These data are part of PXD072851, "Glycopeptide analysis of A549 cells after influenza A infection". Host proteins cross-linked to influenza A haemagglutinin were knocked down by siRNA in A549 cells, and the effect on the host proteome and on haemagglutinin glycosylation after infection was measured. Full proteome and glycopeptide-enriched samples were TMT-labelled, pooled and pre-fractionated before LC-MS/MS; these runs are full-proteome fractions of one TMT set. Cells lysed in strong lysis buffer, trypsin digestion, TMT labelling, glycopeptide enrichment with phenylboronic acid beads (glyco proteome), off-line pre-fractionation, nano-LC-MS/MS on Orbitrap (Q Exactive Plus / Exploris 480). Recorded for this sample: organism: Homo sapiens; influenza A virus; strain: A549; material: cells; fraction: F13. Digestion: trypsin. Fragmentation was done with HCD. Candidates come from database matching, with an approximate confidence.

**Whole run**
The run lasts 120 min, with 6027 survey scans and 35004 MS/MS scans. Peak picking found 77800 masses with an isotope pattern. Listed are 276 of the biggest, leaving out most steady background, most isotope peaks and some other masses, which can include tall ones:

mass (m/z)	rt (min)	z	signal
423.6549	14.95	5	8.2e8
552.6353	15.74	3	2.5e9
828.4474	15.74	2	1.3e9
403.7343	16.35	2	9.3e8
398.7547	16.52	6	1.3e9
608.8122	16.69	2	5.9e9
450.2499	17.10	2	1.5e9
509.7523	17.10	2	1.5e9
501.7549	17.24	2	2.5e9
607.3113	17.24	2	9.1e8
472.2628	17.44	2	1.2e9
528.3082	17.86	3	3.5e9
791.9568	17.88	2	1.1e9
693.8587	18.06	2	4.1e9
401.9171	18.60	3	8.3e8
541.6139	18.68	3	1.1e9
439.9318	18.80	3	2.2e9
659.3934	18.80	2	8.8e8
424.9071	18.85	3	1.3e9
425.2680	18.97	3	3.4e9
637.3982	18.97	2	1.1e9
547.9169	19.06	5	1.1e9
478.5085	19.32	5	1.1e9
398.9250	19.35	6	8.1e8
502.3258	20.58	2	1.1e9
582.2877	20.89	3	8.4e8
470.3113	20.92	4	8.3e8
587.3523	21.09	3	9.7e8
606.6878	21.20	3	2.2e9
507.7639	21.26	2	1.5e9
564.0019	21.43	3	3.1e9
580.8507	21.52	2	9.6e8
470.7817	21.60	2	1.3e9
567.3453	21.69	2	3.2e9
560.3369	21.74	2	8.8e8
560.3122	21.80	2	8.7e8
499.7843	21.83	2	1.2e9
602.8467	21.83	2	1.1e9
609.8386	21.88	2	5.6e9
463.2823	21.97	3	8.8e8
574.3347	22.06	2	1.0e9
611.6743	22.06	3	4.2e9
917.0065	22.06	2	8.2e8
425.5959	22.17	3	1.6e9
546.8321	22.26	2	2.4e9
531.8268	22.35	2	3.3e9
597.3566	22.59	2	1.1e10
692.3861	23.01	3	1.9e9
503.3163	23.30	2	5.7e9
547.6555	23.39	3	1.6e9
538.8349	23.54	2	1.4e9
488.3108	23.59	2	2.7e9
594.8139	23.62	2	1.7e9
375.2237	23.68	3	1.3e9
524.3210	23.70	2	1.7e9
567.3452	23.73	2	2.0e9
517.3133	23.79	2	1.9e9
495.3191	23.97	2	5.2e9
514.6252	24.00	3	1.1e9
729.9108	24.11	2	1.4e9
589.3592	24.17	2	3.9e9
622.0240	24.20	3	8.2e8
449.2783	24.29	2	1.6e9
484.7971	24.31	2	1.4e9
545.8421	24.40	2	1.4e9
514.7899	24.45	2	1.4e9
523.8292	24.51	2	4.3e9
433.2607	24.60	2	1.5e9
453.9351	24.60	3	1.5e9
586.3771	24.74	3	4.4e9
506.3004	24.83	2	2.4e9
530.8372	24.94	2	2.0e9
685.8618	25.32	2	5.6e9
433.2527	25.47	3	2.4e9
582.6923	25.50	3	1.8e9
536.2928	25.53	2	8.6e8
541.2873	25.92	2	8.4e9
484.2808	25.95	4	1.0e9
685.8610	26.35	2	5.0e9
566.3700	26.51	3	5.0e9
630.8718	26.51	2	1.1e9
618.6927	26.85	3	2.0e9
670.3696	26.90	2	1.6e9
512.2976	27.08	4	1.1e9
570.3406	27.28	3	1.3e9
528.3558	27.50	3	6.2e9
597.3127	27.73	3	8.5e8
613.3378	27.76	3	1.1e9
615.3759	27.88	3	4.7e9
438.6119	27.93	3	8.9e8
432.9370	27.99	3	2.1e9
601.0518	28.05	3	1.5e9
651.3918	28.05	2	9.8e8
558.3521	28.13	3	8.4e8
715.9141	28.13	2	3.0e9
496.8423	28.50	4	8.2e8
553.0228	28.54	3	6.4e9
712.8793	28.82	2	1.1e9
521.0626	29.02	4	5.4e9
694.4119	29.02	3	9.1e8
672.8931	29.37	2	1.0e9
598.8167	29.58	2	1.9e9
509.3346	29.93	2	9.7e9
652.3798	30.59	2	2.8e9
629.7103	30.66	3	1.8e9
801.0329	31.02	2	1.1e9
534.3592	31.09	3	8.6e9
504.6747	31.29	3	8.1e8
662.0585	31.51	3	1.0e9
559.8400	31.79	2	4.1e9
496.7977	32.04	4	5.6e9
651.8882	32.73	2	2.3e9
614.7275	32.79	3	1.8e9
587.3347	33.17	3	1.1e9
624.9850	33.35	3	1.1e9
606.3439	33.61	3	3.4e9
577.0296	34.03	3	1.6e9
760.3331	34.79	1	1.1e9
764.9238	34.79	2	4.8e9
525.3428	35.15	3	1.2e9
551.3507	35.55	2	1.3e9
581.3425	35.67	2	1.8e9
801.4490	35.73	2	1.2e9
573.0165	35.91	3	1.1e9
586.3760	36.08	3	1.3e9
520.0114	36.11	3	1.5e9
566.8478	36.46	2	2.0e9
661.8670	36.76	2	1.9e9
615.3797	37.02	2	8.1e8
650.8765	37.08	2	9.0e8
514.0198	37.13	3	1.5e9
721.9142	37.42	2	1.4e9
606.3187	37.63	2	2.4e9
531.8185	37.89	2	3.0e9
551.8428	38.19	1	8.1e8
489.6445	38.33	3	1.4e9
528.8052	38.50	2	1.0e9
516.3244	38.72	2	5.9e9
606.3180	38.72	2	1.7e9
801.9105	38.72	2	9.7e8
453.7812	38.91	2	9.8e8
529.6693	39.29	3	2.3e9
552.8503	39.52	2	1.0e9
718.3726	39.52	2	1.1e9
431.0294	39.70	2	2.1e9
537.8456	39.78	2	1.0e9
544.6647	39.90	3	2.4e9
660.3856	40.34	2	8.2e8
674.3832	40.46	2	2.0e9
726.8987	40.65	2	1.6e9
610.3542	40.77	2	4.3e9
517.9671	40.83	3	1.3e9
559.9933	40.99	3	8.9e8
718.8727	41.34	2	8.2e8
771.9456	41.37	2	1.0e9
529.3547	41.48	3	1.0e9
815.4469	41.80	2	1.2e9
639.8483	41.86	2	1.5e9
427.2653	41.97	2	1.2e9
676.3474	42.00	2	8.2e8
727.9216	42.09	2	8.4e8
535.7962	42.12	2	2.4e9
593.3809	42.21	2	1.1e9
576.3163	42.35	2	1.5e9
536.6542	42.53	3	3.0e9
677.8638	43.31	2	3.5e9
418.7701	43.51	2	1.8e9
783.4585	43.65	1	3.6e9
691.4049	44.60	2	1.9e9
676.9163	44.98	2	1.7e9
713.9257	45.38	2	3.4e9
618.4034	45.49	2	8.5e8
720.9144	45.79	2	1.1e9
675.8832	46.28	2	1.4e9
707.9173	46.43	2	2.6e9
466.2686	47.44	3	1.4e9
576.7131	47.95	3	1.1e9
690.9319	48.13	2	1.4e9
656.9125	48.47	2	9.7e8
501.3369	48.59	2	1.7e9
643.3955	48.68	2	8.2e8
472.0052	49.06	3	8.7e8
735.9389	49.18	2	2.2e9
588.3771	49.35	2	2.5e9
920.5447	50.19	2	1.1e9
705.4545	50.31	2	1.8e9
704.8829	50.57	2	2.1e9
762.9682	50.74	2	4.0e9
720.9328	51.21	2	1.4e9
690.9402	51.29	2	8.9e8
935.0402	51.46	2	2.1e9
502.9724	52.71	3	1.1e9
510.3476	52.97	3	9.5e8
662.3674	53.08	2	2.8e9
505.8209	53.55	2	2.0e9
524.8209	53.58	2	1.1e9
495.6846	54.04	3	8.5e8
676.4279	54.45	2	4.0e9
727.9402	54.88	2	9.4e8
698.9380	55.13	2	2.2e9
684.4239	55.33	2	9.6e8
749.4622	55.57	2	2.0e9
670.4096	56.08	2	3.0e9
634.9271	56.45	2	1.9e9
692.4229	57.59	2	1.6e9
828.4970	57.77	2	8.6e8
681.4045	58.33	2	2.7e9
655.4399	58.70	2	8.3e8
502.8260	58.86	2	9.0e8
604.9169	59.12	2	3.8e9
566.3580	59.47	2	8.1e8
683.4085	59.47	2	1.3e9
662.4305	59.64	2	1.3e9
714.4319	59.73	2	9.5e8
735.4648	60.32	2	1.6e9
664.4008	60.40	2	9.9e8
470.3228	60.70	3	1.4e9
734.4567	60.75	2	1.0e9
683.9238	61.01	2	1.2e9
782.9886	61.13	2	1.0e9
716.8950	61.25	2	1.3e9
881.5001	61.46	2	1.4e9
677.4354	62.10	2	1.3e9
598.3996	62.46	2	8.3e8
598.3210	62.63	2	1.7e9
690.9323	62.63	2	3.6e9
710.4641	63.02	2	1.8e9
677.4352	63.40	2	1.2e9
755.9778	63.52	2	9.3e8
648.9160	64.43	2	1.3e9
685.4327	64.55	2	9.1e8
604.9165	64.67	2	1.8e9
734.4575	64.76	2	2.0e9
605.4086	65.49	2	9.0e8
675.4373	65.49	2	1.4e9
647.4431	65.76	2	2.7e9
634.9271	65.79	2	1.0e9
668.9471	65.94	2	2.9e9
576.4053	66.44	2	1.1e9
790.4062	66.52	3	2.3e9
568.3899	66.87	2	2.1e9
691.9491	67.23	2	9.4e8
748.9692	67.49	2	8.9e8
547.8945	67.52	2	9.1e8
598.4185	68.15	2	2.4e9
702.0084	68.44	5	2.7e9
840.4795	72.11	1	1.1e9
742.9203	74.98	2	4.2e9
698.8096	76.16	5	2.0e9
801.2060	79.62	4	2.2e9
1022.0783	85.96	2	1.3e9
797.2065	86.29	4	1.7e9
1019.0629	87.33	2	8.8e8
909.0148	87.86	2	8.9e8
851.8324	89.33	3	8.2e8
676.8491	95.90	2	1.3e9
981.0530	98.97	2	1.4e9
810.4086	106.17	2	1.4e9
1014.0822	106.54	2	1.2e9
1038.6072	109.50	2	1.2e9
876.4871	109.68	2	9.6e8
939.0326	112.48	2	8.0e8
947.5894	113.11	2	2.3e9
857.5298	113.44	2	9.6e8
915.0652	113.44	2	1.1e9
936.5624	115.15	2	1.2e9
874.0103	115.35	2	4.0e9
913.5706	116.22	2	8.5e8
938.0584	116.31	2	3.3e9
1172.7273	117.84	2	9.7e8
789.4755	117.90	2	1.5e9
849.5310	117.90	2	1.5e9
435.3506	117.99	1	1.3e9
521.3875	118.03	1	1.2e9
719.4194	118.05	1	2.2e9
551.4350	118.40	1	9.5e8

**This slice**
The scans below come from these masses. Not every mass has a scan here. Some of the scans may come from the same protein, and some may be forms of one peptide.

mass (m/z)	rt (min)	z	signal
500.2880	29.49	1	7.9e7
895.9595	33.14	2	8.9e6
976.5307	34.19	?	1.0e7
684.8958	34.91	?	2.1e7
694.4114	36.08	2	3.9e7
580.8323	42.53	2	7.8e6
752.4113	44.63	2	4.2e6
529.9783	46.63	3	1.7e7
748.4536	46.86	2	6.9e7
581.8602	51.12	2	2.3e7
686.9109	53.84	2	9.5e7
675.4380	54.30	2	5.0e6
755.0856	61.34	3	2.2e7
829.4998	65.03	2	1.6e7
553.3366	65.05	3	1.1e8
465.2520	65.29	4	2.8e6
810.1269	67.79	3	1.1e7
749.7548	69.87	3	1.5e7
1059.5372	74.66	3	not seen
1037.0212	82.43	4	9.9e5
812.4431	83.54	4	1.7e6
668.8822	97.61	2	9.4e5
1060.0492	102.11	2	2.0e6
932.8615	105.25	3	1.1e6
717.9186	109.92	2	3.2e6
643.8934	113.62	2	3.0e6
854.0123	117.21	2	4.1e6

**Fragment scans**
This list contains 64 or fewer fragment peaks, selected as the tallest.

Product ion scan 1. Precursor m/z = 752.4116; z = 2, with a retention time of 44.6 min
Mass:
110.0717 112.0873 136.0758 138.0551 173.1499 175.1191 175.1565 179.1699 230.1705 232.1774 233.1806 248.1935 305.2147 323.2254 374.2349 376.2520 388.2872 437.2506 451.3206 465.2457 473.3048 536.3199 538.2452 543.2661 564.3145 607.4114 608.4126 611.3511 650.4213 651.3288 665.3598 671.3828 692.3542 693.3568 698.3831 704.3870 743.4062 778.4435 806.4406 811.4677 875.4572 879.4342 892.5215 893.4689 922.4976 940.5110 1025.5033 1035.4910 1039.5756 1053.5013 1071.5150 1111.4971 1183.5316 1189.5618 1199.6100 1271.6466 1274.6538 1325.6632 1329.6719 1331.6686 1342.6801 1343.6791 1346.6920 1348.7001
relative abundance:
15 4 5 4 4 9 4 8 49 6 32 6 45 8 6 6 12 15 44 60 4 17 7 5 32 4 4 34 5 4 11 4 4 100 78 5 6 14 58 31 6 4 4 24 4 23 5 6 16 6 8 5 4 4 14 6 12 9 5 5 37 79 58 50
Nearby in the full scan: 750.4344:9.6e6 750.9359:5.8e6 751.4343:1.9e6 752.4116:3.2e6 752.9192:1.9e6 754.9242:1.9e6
Identified fragments: cleaved tag = 305.21, a1+ = 437.25, y1+ = 451.32, b1+ = 465.25, a2+ = 536.32, b2+ = 564.31, y2+ = 611.35, a3+ = 665.36, b3+ = 693.36, y3+ = 698.38, prec-H2O++ = 743.41, a4+ = 778.44, b4+ = 806.44, y4+ = 811.47, b5-H2O+ = 875.46, b5+ = 893.47, y5-H2O+ = 922.50, y5+ = 940.51, a6+ = 1025.50, b6-H2O+ = 1035.49, y6+ = 1039.58, b6+ = 1053.50
Matches:
#1 [TMTpro]-C[Carbamidomethyl]VEISC[Carbamidomethyl]K[TMTpro] (prob. 99%)
Source protein: Complement factor H (CFH, P08603)

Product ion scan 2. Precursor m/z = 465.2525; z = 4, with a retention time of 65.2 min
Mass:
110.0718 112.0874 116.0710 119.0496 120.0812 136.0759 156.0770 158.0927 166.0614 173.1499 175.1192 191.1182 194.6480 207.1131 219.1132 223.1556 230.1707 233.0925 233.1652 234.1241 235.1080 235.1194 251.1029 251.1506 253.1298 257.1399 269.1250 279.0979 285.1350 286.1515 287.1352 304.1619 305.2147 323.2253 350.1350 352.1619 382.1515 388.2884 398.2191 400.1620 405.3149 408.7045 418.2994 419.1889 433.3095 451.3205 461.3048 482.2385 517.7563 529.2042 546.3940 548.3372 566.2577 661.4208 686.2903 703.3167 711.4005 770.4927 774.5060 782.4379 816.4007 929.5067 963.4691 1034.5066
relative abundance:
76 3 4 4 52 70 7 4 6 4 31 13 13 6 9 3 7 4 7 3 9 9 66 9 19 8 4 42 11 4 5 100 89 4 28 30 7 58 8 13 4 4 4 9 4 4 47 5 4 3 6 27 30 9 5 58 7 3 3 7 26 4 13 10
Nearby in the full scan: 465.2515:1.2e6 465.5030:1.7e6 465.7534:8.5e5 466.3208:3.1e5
Identified fragments: immonium H = 110.07, immonium R-NH3 = 112.09, immonium F = 120.08, immonium Y = 136.08, y1-NH3+ = 158.09, y1+ = 175.12, internal AF-CO = 191.12, internal AF = 219.11, internal IH-CO = 223.16, y5+++ = 235.11, internal DY-CO = 251.10, internal IH = 251.15, internal HF-CO = 257.14, internal DY = 279.10, internal HF = 285.14, y2-H2O+ = 286.15, y2-NH3+ = 287.14, y2+ = 304.16, cleaved tag = 305.21, internal DYA = 350.14, y5++ = 352.16, internal FIH = 398.22, internal HFD = 400.16, y6++ = 408.70, y3+ = 419.19, y7++ = 482.24, y8++ = 517.76, internal HFDE = 529.20, b2+ = 546.39, internal K[TMTpro]D = 548.34, y4+ = 566.26, b3+ = 661.42, y5-NH3+ = 686.29, y5+ = 703.32, b9-H2O++ = 711.40, internal K[TMTpro]DYA = 782.44, y6+ = 816.40, y7+ = 963.47, y8+ = 1034.51
Matches:
#1 LK[TMTpro]DYAFIHFDER (prob. 99%)
Source protein: Heterogeneous nuclear ribonucleoprotein Q (SYNCRIP, O60506)

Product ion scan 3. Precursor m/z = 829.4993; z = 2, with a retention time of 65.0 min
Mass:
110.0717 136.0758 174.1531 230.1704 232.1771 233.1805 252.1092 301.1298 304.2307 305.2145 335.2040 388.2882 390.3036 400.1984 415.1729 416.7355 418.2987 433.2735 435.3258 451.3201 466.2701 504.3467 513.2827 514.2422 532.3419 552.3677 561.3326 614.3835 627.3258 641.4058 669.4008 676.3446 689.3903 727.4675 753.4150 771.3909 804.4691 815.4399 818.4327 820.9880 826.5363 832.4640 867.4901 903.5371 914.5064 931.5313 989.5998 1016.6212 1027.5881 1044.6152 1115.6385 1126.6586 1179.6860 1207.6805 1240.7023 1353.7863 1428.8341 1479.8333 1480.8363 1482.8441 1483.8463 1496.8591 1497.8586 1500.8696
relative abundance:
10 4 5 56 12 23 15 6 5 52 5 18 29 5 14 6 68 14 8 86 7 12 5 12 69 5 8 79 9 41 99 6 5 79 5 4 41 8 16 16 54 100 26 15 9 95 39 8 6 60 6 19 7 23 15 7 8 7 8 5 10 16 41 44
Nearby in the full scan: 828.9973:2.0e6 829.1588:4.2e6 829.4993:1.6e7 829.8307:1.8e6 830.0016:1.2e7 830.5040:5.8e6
Identified fragments: immonium H = 110.07, immonium Y = 136.08, internal NH = 252.11, internal HY = 301.13, cleaved tag = 305.21, a1+ = 390.30, internal HYV = 400.20, internal NHY = 415.17, b4++ = 416.74, b1+ = 418.30, y1+ = 451.32, b5++ = 466.27, a2+ = 504.35, internal HYVL = 513.28, internal NHYV = 514.24, b2+ = 532.34, y2+ = 614.38, a3+ = 641.41, b3+ = 669.40, y3+ = 727.47, a4+ = 804.47, b4-NH3+ = 815.44, prec-NH3++ = 820.99, y4+ = 826.54, b4+ = 832.46, a5+ = 903.54, b5-NH3+ = 914.51, b5+ = 931.53, y5+ = 989.60, a6+ = 1016.62, b6-NH3+ = 1027.59, b6+ = 1044.62, y6+ = 1126.66, a7+ = 1179.69, b7+ = 1207.68, y7+ = 1240.70
Matches:
#1 [TMTpro]-LNHYVLYK[TMTpro] (prob. 99%)
Source protein: 26S proteasome non-ATPase regulatory subunit 3 (PSMD3, O43242)

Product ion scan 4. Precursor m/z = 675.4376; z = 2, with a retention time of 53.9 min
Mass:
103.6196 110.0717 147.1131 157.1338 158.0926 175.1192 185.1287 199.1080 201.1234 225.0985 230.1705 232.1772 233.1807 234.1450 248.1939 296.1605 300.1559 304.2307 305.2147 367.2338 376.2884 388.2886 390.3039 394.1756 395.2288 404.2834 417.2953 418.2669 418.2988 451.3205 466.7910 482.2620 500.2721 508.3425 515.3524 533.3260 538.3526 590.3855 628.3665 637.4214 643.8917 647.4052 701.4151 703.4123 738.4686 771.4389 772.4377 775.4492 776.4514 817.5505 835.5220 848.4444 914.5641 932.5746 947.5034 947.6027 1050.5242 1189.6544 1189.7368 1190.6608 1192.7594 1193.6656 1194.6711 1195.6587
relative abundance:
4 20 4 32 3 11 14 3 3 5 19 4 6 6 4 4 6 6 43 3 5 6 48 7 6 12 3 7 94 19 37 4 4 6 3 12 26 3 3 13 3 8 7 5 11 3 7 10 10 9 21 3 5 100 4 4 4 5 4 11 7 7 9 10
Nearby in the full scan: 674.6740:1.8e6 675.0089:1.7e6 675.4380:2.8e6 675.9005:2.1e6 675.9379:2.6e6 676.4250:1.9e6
Identified fragments: internal PT = 199.11, internal TV = 201.12, internal PPT = 296.16, cleaved tag = 305.21, a1+ = 390.30, internal PPTV = 395.23, y5++ = 418.27, b1+ = 418.30, y1+ = 451.32, y6++ = 466.79, internal PPTVS = 482.26, b2+ = 515.35, y2+ = 538.35, y3+ = 637.42, y4+ = 738.47, y5+ = 835.52, y6-H2O+ = 914.56, y6+ = 932.57
Matches:
#1 [TMTpro]-LPPTVSK[TMTpro] (prob. 90%)
Source protein: Protein SPT2 homolog (SPTY2D1, Q68D10)

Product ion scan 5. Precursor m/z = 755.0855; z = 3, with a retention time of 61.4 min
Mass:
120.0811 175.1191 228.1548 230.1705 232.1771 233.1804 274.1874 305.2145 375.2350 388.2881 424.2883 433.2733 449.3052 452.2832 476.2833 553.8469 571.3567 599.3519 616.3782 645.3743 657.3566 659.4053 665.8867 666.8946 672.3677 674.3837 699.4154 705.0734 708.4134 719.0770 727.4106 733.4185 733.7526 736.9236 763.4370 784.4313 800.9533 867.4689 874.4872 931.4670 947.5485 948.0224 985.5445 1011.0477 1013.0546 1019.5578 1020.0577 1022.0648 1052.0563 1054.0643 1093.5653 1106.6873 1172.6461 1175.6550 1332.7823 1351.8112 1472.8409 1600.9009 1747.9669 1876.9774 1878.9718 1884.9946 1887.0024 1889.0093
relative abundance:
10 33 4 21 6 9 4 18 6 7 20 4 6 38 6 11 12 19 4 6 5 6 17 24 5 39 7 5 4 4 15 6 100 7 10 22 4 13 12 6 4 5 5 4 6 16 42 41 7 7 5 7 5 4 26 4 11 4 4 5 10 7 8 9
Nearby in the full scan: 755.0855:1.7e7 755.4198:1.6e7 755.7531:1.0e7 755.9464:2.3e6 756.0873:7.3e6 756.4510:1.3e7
Identified fragments: immonium F = 120.08, y1+ = 175.12, y2+ = 274.19, cleaved tag = 305.21, y3+ = 375.24, a1+ = 424.29, b1+ = 452.28, y4+ = 476.28, y7++ = 553.85, a2+ = 571.36, b2+ = 599.35, y6-NH3+ = 657.36, internal PEK[TMTpro] = 659.41, y9++ = 666.89, y6+ = 674.38, a3+ = 699.42, b3+ = 727.41, prec-CH4SO+++ = 733.75, b4+ = 784.43, b5-CH4SO+ = 867.47, b5+ = 931.47, b7-CH4SO+ = 1093.57, y7+ = 1106.69, y9+ = 1332.78, y11-CH4SO+ = 1472.84, y12-CH4SO+ = 1600.90, y13-CH4SO+ = 1747.97, b11+ = 1889.01
Matches:
#1 [TMTpro]-FFQGM[Oxidation]PEK[TMTpro]PTTTVR (prob. 99%)
Source protein: DNA mismatch repair protein Msh2 (MSH2, P43246)

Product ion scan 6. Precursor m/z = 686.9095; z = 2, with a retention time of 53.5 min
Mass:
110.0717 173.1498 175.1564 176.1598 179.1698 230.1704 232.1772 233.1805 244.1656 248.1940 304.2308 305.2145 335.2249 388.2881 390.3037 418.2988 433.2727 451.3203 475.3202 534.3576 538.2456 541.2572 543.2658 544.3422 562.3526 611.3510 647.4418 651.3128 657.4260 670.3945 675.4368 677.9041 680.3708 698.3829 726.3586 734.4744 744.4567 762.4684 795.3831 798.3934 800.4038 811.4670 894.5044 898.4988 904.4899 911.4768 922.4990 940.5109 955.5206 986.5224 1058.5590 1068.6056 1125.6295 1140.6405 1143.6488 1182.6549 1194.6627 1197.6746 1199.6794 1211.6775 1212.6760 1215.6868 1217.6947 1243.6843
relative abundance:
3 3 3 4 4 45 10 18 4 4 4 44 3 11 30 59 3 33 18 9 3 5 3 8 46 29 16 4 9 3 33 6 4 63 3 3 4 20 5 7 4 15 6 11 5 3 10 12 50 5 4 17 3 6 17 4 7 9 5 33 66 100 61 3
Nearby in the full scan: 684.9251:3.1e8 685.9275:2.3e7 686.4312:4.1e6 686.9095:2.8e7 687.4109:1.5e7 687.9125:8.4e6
Identified fragments: cleaved tag = 305.21, a1+ = 390.30, b1+ = 418.30, y1+ = 451.32, b2+ = 475.32, a3+ = 534.36, b3-H2O+ = 544.34, b3+ = 562.35, y2+ = 611.35, a4+ = 647.44, b4-H2O+ = 657.43, b4+ = 675.44, prec-H2O++ = 677.90, y3-H2O+ = 680.37, y3+ = 698.38, a5+ = 734.47, b5-H2O+ = 744.46, b5+ = 762.47, y4+ = 811.47, a6+ = 894.50, y5+ = 898.50, b6-H2O+ = 904.49, b6+ = 922.50, y6+ = 955.52
Matches:
#1 [TMTpro]-LGSISC[Carbamidomethyl]K[TMTpro] (prob. 99%)
Source protein: Tyrosine--tRNA ligase, cytoplasmic (YARS1, P54577)

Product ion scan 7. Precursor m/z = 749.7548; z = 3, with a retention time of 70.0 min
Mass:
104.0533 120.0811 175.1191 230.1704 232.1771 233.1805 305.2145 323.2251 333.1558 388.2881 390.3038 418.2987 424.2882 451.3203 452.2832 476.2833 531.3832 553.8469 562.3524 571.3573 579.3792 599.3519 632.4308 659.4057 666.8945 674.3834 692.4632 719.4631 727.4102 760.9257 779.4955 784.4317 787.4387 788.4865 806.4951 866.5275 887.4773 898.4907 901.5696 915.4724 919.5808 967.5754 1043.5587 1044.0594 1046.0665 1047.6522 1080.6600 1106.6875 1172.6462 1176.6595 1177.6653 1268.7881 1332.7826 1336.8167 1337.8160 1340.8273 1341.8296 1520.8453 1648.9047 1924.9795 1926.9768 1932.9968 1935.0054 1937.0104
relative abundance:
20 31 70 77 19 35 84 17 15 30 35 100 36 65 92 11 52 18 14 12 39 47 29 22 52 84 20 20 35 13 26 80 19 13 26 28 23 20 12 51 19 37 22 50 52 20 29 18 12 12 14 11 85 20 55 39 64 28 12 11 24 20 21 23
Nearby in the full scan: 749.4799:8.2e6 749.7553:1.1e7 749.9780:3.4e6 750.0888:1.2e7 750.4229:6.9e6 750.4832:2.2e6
Against scan 5, the neutral mass is about 15.99 Da lighter. Recurring here: that scan's b4+, y1+, y4+, y6+, y7+, y7++, y9+ and y9++. Shifted by that mass: that scan's b5+ to 915.47.
Identified fragments: immonium M = 104.05, immonium F = 120.08, y1+ = 175.12, cleaved tag = 305.21, internal FQG = 333.16, a1+ = 424.29, b1+ = 452.28, y4+ = 476.28, y7++ = 553.85, a2+ = 571.36, b2+ = 599.35, internal PEK[TMTpro] = 659.41, y9++ = 666.89, y6+ = 674.38, b3+ = 727.41, y11++ = 760.93, b4+ = 784.43, b8++ = 787.44, a5+ = 887.48, y13++ = 898.49, b5+ = 915.47, y7+ = 1106.69, y9+ = 1332.78, y11+ = 1520.85, y12+ = 1648.90
Matches:
#1 [TMTpro]-FFQGMPEK[TMTpro]PTTTVR (prob. 99%)
Source protein: DNA mismatch repair protein Msh2 (MSH2, P43246)

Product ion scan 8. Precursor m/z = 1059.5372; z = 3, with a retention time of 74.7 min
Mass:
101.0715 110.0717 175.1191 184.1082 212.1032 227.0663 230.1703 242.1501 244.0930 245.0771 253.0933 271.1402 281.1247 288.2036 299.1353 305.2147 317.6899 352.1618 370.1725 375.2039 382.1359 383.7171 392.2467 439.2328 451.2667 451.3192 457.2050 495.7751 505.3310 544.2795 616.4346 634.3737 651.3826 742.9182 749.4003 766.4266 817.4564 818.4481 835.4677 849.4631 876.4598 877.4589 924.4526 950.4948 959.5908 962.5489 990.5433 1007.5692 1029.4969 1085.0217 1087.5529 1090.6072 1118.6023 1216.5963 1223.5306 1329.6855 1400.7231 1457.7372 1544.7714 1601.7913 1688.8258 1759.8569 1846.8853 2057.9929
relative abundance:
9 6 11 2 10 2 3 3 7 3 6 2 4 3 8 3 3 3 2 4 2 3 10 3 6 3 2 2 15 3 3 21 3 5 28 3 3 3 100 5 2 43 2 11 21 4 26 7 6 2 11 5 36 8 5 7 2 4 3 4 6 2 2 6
Identified fragments: immonium Q = 101.07, immonium H = 110.07, y1+ = 175.12, internal PN-CO = 184.11, internal PN = 212.10, internal ED-H2O = 227.07, internal QL = 242.15, internal DQ = 244.09, internal ED = 245.08, internal HD = 253.09, internal PNS-H2O = 281.12, y2+ = 288.20, internal PNS = 299.14, cleaved tag = 305.21, internal PNSA = 370.17, internal EHD = 382.14, b1+ = 392.25, y3+ = 451.27, internal PNSAS = 457.21, b2+ = 505.33, y9++ = 544.28, b3+ = 634.37, y5+ = 651.38, b4+ = 749.40, y7-H2O+ = 817.46, y7-NH3+ = 818.45, y7+ = 835.47, a5+ = 849.46, b5+ = 877.46, y8+ = 950.49, a6+ = 962.55, b6+ = 990.54, y20++ = 1029.50, y21-NH3++ = 1085.02, y9+ = 1087.55, a7+ = 1090.61, b7+ = 1118.60, y10+ = 1216.60, y12+ = 1400.72, y13+ = 1457.74, y14+ = 1544.77, y15+ = 1601.79, y16+ = 1688.83, y17+ = 1759.86, y20+ = 2057.99
Matches:
#1 [TMTpro]-SIEDQLQPNSASGSGALEHDPSSIYLR isolated at M+1 (prob. 99%)
Source protein: HEAT repeat-containing protein 5B (HEATR5B, Q9P2D3)

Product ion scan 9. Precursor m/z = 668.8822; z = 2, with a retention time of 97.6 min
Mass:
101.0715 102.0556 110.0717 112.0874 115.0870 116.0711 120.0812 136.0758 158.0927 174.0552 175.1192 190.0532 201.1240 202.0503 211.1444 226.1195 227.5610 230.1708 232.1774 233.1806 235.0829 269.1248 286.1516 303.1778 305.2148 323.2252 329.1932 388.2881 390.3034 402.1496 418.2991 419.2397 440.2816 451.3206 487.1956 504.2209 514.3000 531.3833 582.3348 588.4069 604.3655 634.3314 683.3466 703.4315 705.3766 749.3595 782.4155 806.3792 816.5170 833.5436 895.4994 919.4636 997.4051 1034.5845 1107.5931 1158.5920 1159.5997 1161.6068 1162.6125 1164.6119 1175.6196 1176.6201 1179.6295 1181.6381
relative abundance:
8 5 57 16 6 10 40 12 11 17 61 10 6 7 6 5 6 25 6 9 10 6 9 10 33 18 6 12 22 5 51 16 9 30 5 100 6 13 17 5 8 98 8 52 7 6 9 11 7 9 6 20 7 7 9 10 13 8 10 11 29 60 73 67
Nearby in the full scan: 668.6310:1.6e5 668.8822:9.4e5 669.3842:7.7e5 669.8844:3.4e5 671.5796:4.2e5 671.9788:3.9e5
Identified fragments: immonium Q = 101.07, immonium R-NH3 = 112.09, y1-NH3+ = 158.09, y1+ = 175.12, y2-NH3+ = 286.15, y2+ = 303.18, cleaved tag = 305.21, a1+ = 390.30, b1+ = 418.30, y3-NH3+ = 504.22, b2+ = 531.38, b3+ = 588.41, y4+ = 634.33, b4+ = 703.43, y5+ = 749.36, y6+ = 806.38, b5+ = 816.52, y7+ = 919.46, b6+ = 1034.58
Matches:
#1 [TMTpro]-LLGDLW[Dioxidation]QR (prob. 90%)
Source protein: Activating signal cointegrator 1 complex subunit 2 (ASCC2, Q9H1I8)

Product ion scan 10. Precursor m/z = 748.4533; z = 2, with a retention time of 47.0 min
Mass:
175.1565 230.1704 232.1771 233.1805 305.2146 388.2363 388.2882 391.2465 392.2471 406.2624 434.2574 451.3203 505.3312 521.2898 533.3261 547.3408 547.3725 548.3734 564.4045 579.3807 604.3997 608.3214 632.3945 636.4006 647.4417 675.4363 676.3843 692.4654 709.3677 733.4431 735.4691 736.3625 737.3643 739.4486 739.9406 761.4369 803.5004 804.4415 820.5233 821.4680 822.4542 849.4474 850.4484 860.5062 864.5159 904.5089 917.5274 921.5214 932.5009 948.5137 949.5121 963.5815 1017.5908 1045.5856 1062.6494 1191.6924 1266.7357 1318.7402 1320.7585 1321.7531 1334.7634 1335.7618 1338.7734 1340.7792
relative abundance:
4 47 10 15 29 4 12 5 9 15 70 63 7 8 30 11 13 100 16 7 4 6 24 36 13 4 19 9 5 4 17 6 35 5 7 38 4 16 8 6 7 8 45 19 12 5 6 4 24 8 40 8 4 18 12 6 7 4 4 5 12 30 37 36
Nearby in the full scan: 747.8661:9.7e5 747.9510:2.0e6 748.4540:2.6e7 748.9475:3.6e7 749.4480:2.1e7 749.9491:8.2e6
Identified fragments: cleaved tag = 305.21, a1+ = 406.26, b1+ = 434.26, y1+ = 451.32, a2+ = 505.33, b2+ = 533.33, y2+ = 579.38, a3+ = 604.40, b3+ = 632.39, y3+ = 636.40, a4+ = 733.44, y4+ = 735.47, prec-H2O++ = 739.45, prec-NH3++ = 739.94, b4+ = 761.44, b5+ = 860.51, y5+ = 864.52, b6+ = 917.53, y6+ = 963.58, a7+ = 1017.59, b7+ = 1045.59, y7+ = 1062.65
Matches:
#1 [TMTpro]-EVVEVGQK[TMTpro] (prob. 99%)
Source protein: STE20-like serine/threonine-protein kinase (SLK, Q9H2G2)

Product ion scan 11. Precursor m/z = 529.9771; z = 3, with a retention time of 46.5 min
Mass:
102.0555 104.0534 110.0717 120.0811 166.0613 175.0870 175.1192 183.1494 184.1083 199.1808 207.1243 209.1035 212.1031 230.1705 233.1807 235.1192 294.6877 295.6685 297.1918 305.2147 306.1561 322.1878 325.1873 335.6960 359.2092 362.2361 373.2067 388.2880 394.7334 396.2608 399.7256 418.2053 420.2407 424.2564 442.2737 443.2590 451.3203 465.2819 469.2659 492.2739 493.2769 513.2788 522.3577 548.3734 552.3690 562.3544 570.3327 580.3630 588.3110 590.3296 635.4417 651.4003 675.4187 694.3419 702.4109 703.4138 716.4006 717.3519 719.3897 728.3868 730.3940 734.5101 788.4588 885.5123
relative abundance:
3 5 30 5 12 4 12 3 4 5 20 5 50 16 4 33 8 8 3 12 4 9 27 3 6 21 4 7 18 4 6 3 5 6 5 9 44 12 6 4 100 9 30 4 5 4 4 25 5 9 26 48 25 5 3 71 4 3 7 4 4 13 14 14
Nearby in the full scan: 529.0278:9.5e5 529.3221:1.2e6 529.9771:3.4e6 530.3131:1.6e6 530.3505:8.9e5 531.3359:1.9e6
Identified fragments: immonium E = 102.06, immonium M = 104.05, immonium H = 110.07, internal PH-CO = 207.12, internal HA = 209.10, internal PH = 235.12, cleaved tag = 305.21, internal PHA = 306.16, b1+ = 362.24, y4++ = 394.73, y5++ = 443.26, y1+ = 451.32, a2+ = 465.28, b6++ = 469.27, b2+ = 493.28, y2-H2O+ = 562.35, y2+ = 580.36, b3+ = 590.33, y3+ = 651.40, a4+ = 675.42, b4+ = 703.41, y4+ = 788.46, y5+ = 885.51
Matches:
#1 [TMTpro]-GMPLPHAEK[TMTpro] (prob. 99%)
Source protein: Protein SPT2 homolog (SPTY2D1, Q68D10)

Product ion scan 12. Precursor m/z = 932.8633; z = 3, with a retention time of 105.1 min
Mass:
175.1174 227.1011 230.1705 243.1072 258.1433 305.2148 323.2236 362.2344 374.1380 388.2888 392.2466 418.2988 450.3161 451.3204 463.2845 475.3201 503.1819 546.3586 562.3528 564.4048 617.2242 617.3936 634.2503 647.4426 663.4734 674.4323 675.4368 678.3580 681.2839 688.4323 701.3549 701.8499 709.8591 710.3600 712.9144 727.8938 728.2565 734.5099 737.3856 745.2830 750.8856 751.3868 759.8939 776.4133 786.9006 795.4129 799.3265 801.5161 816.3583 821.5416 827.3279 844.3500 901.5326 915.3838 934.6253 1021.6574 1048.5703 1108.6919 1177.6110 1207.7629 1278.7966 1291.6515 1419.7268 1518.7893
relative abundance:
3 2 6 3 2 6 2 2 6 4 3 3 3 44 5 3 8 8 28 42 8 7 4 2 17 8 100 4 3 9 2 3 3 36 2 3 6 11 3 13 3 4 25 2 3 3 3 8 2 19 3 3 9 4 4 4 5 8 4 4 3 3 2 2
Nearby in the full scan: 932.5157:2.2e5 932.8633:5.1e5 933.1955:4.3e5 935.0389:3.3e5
Identified fragments: internal PE = 227.10, internal NQ = 243.11, internal AVS = 258.14, cleaved tag = 305.21, internal PEM[Oxidation] = 374.14, b1+ = 392.25, y1+ = 451.32, b2+ = 463.28, internal PEM[Oxidation]E = 503.18, b3+ = 562.35, y2+ = 564.40, internal PEM[Oxidation]EN = 617.22, a4+ = 647.44, y3+ = 663.47, b4+ = 675.44, y4+ = 734.51, internal PEM[Oxidation]ENQ = 745.28, y5+ = 821.54, b6+ = 901.53, y6+ = 934.63, y7+ = 1021.66, b7+ = 1048.57, y8+ = 1108.69, b8+ = 1177.61, y9+ = 1207.76, y10+ = 1278.80, b9+ = 1291.65, b11+ = 1518.79
Matches:
#1 [TMTpro]-SAVLPEM[Oxidation]ENQVAVSSLSAVIK[TMTpro] (prob. 99%)
Source protein: DNA mismatch repair protein Msh2 (MSH2, P43246)

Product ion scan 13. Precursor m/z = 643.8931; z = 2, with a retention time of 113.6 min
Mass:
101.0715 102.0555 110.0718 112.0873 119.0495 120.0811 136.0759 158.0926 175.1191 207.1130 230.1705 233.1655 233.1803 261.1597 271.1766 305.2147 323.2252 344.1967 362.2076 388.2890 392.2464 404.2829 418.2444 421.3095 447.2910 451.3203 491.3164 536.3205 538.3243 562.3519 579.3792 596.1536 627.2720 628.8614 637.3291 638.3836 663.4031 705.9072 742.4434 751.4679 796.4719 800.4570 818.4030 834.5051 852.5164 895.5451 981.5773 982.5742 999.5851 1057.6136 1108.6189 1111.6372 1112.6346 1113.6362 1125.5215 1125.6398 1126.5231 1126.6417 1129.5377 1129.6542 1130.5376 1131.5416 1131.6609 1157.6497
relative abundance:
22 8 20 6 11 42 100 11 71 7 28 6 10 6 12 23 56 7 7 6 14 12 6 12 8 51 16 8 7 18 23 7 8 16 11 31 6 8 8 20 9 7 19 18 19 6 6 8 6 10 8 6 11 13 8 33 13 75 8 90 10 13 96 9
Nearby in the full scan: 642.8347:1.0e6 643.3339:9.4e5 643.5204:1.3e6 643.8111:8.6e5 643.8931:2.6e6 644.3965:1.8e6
Identified fragments: immonium R-NH3 = 112.09, immonium F = 120.08, y1-NH3+ = 158.09, y1+ = 175.12, y2-NH3+ = 271.18, cleaved tag = 305.21, internal FLT-H2O = 344.20, internal FLT = 362.21, b1+ = 392.25, y3-NH3+ = 418.24, b2+ = 491.32, y4+ = 536.32, b3+ = 638.38, b4+ = 751.47, y6+ = 796.47, b5-H2O+ = 834.51, b5+ = 852.52, y7+ = 895.55, b6-H2O+ = 981.58, b6+ = 999.59
Matches:
#1 [TMTpro]-SVFLTFLR (prob. 99%)
Source protein: Activating signal cointegrator 1 complex subunit 2 (ASCC2, Q9H1I8)

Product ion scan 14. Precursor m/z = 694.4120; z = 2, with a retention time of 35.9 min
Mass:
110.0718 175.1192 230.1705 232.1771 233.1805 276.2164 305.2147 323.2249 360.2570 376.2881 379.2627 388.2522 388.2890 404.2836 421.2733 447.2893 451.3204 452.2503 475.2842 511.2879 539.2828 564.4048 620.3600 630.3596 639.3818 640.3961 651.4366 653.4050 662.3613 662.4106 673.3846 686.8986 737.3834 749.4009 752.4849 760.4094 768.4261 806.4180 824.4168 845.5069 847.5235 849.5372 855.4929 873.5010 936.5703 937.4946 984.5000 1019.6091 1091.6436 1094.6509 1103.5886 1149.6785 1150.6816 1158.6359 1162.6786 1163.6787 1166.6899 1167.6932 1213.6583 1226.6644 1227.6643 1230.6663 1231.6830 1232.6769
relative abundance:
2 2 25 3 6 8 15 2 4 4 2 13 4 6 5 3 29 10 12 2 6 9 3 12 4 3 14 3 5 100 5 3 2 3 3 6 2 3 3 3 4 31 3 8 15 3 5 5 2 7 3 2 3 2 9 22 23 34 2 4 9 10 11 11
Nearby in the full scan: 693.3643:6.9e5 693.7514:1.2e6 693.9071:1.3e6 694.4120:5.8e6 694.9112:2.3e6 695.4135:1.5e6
Identified fragments: cleaved tag = 305.21, y1+ = 451.32, b1+ = 452.25, b2-CH4SO+ = 475.28, a2+ = 511.29, b2+ = 539.28, y2+ = 564.40, y3+ = 651.44, prec-CH4SO++ = 662.41, b4-CH4SO+ = 673.38, b4+ = 737.38, y4+ = 752.48, b5+ = 824.42, y5+ = 849.54, b6-CH4SO+ = 873.50, y6+ = 936.57, b6+ = 937.49
Matches:
#1 [TMTpro]-M[Oxidation]SPTSLK[TMTpro] (prob. 99%)
Source protein: 3-hydroxyisobutyryl-CoA hydrolase, mitochondrial (HIBCH, Q6NVY1)

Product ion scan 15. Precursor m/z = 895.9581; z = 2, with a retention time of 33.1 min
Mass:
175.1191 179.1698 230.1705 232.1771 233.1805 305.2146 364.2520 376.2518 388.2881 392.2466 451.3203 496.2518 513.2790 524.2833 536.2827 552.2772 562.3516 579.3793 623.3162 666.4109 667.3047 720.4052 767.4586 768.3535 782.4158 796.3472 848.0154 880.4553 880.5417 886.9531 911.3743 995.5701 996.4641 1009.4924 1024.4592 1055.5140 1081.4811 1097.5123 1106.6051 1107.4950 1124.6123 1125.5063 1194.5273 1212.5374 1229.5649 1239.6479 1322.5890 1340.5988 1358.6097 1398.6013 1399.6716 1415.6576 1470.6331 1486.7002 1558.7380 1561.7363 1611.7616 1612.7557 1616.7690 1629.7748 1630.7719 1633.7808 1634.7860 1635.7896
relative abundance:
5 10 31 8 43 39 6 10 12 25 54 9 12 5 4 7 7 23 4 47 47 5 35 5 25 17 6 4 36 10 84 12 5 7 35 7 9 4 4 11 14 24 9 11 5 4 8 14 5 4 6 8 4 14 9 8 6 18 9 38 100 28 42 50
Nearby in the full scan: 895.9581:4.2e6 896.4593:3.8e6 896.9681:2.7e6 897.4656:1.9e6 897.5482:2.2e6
Identified fragments: cleaved tag = 305.21, a1+ = 364.25, b1+ = 392.25, y1+ = 451.32, a2+ = 524.28, b2+ = 552.28, y2-NH3+ = 562.35, y2+ = 579.38, y3+ = 666.41, b3+ = 667.30, y4+ = 767.46, a4+ = 768.35, b4+ = 796.35, y5+ = 880.54, prec-H2O++ = 886.95, b5+ = 911.37, y6+ = 995.57, a6+ = 996.46, b6+ = 1024.46, a7+ = 1097.51, y7-H2O+ = 1106.61, b7-H2O+ = 1107.50, y7+ = 1124.61, b7+ = 1125.51, b8-H2O+ = 1194.53, b8+ = 1212.54, y8+ = 1239.65, b9-H2O+ = 1322.59, b9+ = 1340.60, y9+ = 1399.67
Matches:
#1 [TMTpro]-SC[Carbamidomethyl]DEDLTSQK[TMTpro] (prob. 99%)
Source protein: Disks large homolog 5 (DLG5, Q8TDM6)

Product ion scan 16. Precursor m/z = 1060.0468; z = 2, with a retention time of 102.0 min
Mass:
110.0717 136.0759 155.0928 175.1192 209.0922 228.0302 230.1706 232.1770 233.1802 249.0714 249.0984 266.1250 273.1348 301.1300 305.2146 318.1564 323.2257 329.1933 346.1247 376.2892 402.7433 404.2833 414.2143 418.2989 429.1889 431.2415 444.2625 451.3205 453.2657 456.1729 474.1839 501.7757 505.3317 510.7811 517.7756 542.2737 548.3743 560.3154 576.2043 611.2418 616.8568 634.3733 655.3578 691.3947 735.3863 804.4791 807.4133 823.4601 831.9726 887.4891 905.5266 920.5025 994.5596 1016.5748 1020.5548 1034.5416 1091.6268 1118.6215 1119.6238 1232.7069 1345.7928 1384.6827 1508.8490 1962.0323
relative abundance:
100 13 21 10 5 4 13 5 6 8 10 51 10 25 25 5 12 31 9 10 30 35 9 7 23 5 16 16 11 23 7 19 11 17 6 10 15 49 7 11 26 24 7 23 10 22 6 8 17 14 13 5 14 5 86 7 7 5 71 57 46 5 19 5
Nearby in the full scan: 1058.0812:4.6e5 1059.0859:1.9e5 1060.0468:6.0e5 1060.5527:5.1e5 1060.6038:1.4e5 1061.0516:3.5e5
Identified fragments: immonium H = 110.07, immonium Y = 136.08, y2+ = 249.07, internal HQ = 266.13, internal YH-CO = 273.13, internal YH = 301.13, cleaved tag = 305.21, y3+ = 346.12, a1+ = 376.29, b1+ = 404.28, internal LYH = 414.21, internal YHQ = 429.19, y4-H2O+ = 456.17, y4+ = 474.18, b2+ = 505.33, internal LYHQ = 542.27, y5+ = 611.24, b3+ = 634.37, b4+ = 691.39, b5+ = 804.48, b12++ = 823.46, b13++ = 887.49, b6+ = 905.53, b7+ = 1020.55, a8+ = 1091.63, b8+ = 1119.62, b9+ = 1232.71, b10+ = 1345.79, b11+ = 1508.85
Matches:
#1 [TMTpro]-VTEGLTDVILYHQPDD (prob. 99%)
Source protein: Heterogeneous nuclear ribonucleoprotein Q (SYNCRIP, O60506)

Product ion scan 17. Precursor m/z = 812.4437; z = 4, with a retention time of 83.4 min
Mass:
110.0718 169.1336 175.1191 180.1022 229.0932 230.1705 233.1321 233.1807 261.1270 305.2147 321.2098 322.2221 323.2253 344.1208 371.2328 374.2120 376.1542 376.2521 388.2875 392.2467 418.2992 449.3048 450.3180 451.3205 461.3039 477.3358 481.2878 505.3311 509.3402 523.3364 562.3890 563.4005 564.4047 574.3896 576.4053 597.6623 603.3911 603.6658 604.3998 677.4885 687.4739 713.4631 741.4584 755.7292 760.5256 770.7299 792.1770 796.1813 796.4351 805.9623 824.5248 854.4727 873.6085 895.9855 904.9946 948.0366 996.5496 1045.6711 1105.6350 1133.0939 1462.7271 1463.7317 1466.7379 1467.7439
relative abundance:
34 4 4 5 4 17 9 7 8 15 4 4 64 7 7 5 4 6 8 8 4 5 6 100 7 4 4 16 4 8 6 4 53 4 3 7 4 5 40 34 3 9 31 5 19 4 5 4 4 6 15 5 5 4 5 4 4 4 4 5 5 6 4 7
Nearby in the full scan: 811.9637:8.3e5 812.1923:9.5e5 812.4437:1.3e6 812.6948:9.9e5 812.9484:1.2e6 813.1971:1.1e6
Identified fragments: -
Matches: no peptide assigned

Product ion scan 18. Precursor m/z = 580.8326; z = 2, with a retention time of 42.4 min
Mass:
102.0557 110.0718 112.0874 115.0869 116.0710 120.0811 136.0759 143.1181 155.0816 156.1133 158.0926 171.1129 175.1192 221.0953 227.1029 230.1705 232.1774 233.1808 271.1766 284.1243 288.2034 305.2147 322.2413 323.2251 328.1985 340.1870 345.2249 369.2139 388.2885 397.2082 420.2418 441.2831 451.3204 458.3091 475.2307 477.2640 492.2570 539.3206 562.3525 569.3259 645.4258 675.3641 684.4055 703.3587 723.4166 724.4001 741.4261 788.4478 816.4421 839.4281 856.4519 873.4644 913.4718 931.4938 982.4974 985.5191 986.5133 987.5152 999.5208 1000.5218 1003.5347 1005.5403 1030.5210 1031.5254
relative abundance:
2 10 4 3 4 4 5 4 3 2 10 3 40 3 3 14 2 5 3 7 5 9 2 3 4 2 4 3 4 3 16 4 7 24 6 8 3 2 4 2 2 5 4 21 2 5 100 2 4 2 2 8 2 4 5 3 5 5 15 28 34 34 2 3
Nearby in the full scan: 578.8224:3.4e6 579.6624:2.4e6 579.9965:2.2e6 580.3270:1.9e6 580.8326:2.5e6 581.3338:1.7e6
Identified fragments: immonium E = 102.06, immonium R-NH3 = 112.09, internal IG-CO = 143.12, internal GP = 155.08, y1-NH3+ = 158.09, internal IG = 171.11, y1+ = 175.12, internal PE = 227.10, y2-NH3+ = 271.18, internal GPE = 284.12, y2+ = 288.20, cleaved tag = 305.21, y3-NH3+ = 328.20, internal PEI = 340.19, y3+ = 345.22, internal GPEI = 397.21, b1+ = 420.24, y4-NH3+ = 441.28, y4+ = 458.31, b2+ = 477.26, a4+ = 675.36, y6+ = 684.41, b4+ = 703.36, y7-H2O+ = 723.42, y7-NH3+ = 724.40, y7+ = 741.43, a5+ = 788.45, b5+ = 816.44, b6+ = 873.46
Matches:
#1 [TMTpro]-DGPEIGLR (prob. 99%)
Source protein: Diacylglycerol kinase alpha (DGKA, P23743)

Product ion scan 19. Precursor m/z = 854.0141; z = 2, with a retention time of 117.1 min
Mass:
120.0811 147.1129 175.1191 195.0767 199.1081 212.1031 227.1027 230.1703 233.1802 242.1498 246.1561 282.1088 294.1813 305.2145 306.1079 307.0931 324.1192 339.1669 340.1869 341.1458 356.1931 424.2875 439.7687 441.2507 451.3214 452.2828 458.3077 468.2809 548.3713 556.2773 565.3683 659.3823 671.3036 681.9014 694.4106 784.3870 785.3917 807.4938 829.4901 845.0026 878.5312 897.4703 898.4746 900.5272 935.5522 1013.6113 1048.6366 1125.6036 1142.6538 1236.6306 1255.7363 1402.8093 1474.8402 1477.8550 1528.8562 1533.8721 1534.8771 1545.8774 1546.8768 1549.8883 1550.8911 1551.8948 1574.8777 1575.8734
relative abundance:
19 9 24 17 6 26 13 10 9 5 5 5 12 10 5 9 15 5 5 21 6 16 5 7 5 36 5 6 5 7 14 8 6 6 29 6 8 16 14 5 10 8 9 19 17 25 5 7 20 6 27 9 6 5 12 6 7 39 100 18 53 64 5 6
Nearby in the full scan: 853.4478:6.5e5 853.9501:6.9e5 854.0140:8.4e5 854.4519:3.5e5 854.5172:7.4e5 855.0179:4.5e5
Identified fragments: immonium F = 120.08, y1+ = 175.12, internal LAG = 242.15, y2+ = 246.16, cleaved tag = 305.21, a1+ = 424.29, b1+ = 452.28, y4+ = 458.31, b2+ = 565.37, y6+ = 659.38, b3+ = 694.41, b4+ = 807.49, y8+ = 829.49, prec-H2O++ = 845.00, b5+ = 878.53, y9+ = 900.53, b6+ = 935.55, y10+ = 1013.61, b7+ = 1048.64, y11+ = 1142.65, y12+ = 1255.74
Matches:
#1 [TMTpro]-FLELAGLSNLVAR (prob. 99%)
Source protein: Lysosomal cobalamin transporter ABCD4 (ABCD4, O14678)

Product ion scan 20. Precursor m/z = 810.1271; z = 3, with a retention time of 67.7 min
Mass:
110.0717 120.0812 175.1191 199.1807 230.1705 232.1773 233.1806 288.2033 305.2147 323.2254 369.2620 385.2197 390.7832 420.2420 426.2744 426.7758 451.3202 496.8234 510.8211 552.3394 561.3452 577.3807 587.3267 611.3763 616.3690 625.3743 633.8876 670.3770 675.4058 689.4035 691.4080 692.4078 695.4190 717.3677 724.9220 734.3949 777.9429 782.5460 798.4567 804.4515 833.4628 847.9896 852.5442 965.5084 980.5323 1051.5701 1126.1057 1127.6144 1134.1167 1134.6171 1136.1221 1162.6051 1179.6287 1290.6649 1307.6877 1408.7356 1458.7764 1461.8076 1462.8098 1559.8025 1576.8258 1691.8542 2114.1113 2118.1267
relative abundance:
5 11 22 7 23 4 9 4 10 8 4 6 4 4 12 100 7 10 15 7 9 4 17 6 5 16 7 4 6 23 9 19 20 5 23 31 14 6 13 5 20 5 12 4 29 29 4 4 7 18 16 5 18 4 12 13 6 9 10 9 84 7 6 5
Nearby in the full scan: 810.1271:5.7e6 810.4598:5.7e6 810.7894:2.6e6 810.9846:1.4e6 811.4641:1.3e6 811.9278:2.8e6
Identified fragments: immonium F = 120.08, y1+ = 175.12, y2+ = 288.20, cleaved tag = 305.21, b1++ = 369.26, y3-NH3+ = 385.22, b2++ = 426.78, b4++ = 510.82, b5-H2O++ = 552.34, b5++ = 561.35, y5+ = 587.33, b6-H2O++ = 616.37, b6++ = 625.37, b7++ = 689.40, y6-NH3+ = 717.37, b8++ = 724.92, y6+ = 734.39, b9++ = 798.46, prec-NH3+++ = 804.45, y7+ = 833.46, b10++ = 847.99, b2+ = 852.54, y8+ = 980.53, y9+ = 1051.57, y10-NH3+ = 1162.61, y10+ = 1179.63, y11-NH3+ = 1290.66, y11+ = 1307.69, y12+ = 1408.74, y14-NH3+ = 1559.80, y14+ = 1576.83, y15+ = 1691.85
Matches:
#1 [TMTpro]-K[TMTpro]DPATQQAFVFGQNLR (prob. 99%)
Source protein: Ran-binding protein 3 (RANBP3, Q9H6Z4)

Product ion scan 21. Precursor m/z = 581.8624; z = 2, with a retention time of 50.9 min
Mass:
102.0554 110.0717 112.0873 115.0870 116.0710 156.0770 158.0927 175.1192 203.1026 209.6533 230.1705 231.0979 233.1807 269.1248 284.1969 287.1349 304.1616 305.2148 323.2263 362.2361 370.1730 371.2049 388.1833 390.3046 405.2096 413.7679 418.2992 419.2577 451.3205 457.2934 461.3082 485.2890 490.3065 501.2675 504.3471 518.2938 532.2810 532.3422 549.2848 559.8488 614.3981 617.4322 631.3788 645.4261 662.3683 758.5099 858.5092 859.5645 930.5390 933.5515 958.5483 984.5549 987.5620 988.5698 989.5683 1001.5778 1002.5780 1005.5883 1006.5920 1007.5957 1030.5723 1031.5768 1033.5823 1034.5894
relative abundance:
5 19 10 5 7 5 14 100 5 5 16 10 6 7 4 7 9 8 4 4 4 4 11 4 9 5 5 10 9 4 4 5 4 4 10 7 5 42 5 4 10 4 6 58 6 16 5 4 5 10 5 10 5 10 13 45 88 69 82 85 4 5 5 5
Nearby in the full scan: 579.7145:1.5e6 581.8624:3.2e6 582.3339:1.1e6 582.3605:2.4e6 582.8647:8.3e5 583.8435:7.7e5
Identified fragments: immonium E = 102.06, immonium R-NH3 = 112.09, y1-NH3+ = 158.09, y1+ = 175.12, internal GIL = 284.20, y2-NH3+ = 287.13, y2+ = 304.16, cleaved tag = 305.21, b1+ = 362.24, y3-NH3+ = 388.18, y3+ = 405.21, b2+ = 419.26, y4-NH3+ = 501.27, a3+ = 504.35, y4+ = 518.29, b3+ = 532.34, a4+ = 617.43, y5+ = 631.38, b4+ = 645.43, b5+ = 758.51, b6+ = 859.56
Matches:
#1 [TMTpro]-GGILITER (prob. 99%)
Source protein: DNA mismatch repair protein Msh2 (MSH2, P43246)

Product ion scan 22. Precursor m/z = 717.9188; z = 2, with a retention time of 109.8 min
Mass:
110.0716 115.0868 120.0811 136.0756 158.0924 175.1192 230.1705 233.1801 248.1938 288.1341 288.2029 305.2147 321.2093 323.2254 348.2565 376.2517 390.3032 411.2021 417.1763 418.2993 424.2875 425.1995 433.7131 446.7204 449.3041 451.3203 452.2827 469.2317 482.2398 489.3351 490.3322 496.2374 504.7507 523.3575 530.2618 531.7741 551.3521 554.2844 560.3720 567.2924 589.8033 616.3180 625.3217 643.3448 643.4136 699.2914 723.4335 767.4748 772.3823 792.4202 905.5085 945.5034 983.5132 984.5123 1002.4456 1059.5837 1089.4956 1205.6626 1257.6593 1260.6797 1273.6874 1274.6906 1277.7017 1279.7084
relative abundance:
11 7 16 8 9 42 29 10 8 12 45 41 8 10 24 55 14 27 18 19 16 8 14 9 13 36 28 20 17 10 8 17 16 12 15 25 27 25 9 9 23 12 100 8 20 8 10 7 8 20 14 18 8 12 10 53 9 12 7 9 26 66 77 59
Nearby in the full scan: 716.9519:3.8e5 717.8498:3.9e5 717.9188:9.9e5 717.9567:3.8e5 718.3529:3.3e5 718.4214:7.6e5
Identified fragments: y1-NH3+ = 158.09, y1+ = 175.12, y2+ = 288.20, cleaved tag = 305.21, a1+ = 348.26, b1+ = 376.25, internal PW[Trp->Kynurenin]E = 417.18, internal PW[Trp->Kynurenin]EL = 530.26, internal PW[Trp->Kynurenin]ELL = 643.34, y5+ = 643.41, internal PW[Trp->Kynurenin]ELLE = 772.38, b4+ = 792.42, b5+ = 905.51, y7-NH3+ = 945.50, y8+ = 1059.58
Matches:
#1 [TMTpro]-APW[Trp->Kynurenin]ELLELR (prob. 85%)
#2 something else (prob. 15%)
Source protein: Tyrosine--tRNA ligase, cytoplasmic (YARS1, P54577)

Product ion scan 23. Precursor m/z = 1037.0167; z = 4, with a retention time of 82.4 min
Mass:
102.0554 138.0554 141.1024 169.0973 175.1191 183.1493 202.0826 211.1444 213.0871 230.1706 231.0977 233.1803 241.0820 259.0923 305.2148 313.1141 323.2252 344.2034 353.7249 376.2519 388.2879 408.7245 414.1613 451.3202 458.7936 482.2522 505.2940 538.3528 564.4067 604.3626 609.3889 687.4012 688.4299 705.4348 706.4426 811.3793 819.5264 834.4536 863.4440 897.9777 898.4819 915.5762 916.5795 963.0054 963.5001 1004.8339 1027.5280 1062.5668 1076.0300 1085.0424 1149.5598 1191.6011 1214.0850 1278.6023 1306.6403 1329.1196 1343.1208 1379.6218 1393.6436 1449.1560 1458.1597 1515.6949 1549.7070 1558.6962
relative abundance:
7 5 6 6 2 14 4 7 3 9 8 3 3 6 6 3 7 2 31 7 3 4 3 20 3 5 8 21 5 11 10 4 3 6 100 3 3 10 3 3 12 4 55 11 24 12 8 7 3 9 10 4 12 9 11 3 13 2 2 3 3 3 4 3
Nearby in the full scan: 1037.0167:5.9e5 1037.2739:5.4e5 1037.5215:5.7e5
Identified fragments: immonium E = 102.06, internal PA-CO = 141.10, internal PA = 169.10, internal LP-CO = 183.15, internal NS = 202.08, internal LP = 211.14, internal TE-H2O = 213.09, internal TE = 231.10, internal EE-H2O = 241.08, internal EE = 259.09, cleaved tag = 305.21, y4++ = 353.72, b1+ = 376.25, y1+ = 451.32, y6++ = 458.79, b2+ = 505.29, y2+ = 538.35, b3+ = 604.36, y3+ = 609.39, b4-H2O+ = 687.40, y4-H2O+ = 688.43, y4+ = 706.44, y5+ = 819.53, b5+ = 834.45, b11++ = 898.48, y6+ = 916.58, b12++ = 963.01, b6+ = 963.50, b13++ = 1027.53, b7+ = 1062.57, b14-H2O++ = 1076.03, b14++ = 1085.04, b15++ = 1149.56, b8+ = 1191.60, b16++ = 1214.09, b17++ = 1278.60, b9+ = 1306.64, b18++ = 1343.12, b19++ = 1393.64, b20-H2O++ = 1449.16, b20++ = 1458.16, b22-H2O++ = 1549.71, b22++ = 1558.70
Matches:
#1 [TMTpro]-AEVTEEVEDGK[TMTpro]EEDEEEETENSLPIPASK[TMTpro] (prob. 90%)
Source protein: STE20-like serine/threonine-protein kinase (SLK, Q9H2G2)

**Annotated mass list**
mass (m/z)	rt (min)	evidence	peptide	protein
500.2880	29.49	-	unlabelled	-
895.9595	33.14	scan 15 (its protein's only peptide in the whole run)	[TMTpro]-SC[Carbamidomethyl]DEDLTSQK[TMTpro]	DLG5 (rests on one peptide)
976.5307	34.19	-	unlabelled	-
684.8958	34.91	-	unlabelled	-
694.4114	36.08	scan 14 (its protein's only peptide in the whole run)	[TMTpro]-M[Oxidation]SPTSLK[TMTpro]	HIBCH (rests on one peptide)
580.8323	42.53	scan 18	[TMTpro]-DGPEIGLR	DGKA
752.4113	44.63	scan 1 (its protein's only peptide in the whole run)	[TMTpro]-C[Carbamidomethyl]VEISC[Carbamidomethyl]K[TMTpro]	CFH (rests on one peptide)
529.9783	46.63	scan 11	[TMTpro]-GMPLPHAEK[TMTpro]	SPTY2D1
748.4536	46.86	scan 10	[TMTpro]-EVVEVGQK[TMTpro]	SLK
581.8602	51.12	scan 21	[TMTpro]-GGILITER	MSH2
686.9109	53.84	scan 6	[TMTpro]-LGSISC[Carbamidomethyl]K[TMTpro]	YARS1
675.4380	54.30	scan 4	[TMTpro]-LPPTVSK[TMTpro]	SPTY2D1
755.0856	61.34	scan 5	[TMTpro]-FFQGM[Oxidation]PEK[TMTpro]PTTTVR	MSH2
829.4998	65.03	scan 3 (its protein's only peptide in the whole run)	[TMTpro]-LNHYVLYK[TMTpro]	PSMD3 (rests on one peptide)
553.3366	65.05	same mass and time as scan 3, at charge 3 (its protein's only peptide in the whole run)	[TMTpro]-LNHYVLYK[TMTpro]	PSMD3 (rests on one peptide)
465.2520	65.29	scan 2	LK[TMTpro]DYAFIHFDER	SYNCRIP
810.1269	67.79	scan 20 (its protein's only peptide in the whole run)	[TMTpro]-K[TMTpro]DPATQQAFVFGQNLR	RANBP3 (rests on one peptide)
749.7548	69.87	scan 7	[TMTpro]-FFQGMPEK[TMTpro]PTTTVR	MSH2
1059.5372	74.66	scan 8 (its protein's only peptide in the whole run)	[TMTpro]-SIEDQLQPNSASGSGALEHDPSSIYLR isolated at M+1	HEATR5B (rests on one peptide)
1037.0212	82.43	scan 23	[TMTpro]-AEVTEEVEDGK[TMTpro]EEDEEEETENSLPIPASK[TMTpro]	SLK
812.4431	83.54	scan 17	unlabelled	-
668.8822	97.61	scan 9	[TMTpro]-LLGDLW[Dioxidation]QR	ASCC2
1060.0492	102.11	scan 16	[TMTpro]-VTEGLTDVILYHQPDD	SYNCRIP
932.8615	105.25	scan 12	[TMTpro]-SAVLPEM[Oxidation]ENQVAVSSLSAVIK[TMTpro]	MSH2
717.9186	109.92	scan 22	[TMTpro]-APW[Trp->Kynurenin]ELLELR	YARS1
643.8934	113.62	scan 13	[TMTpro]-SVFLTFLR	ASCC2
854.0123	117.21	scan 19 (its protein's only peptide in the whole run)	[TMTpro]-FLELAGLSNLVAR	ABCD4 (rests on one peptide)

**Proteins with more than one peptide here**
- Scans 2 and 16: 2 peptides of Heterogeneous nuclear ribonucleoprotein Q (SYNCRIP, O60506). These scans cover residues 266-281 and 370-381 of its 623 residues.
- Scans 4 and 11: 2 peptides of Protein SPT2 homolog (SPTY2D1, Q68D10). These scans cover residues 223-229 and 255-263 of its 685 residues.
- Scans 5, 7, 12 and 21: 3 peptides of DNA mismatch repair protein Msh2 (MSH2, P43246). These scans cover residues 22-35, 220-227 and 255-275 of its 934 residues.
- Scans 6 and 22: 2 peptides of Tyrosine--tRNA ligase, cytoplasmic (YARS1, P54577). These scans cover residues 85-93 and 514-520 of its 528 residues.
- Scans 9 and 13: 2 peptides of Activating signal cointegrator 1 complex subunit 2 (ASCC2, Q9H1I8). These scans cover residues 122-129 and 304-311 of its 757 residues.
- Scans 10 and 23: 2 peptides of STE20-like serine/threonine-protein kinase (SLK, Q9H2G2). These scans cover residues 309-337 and 576-583 of its 1235 residues.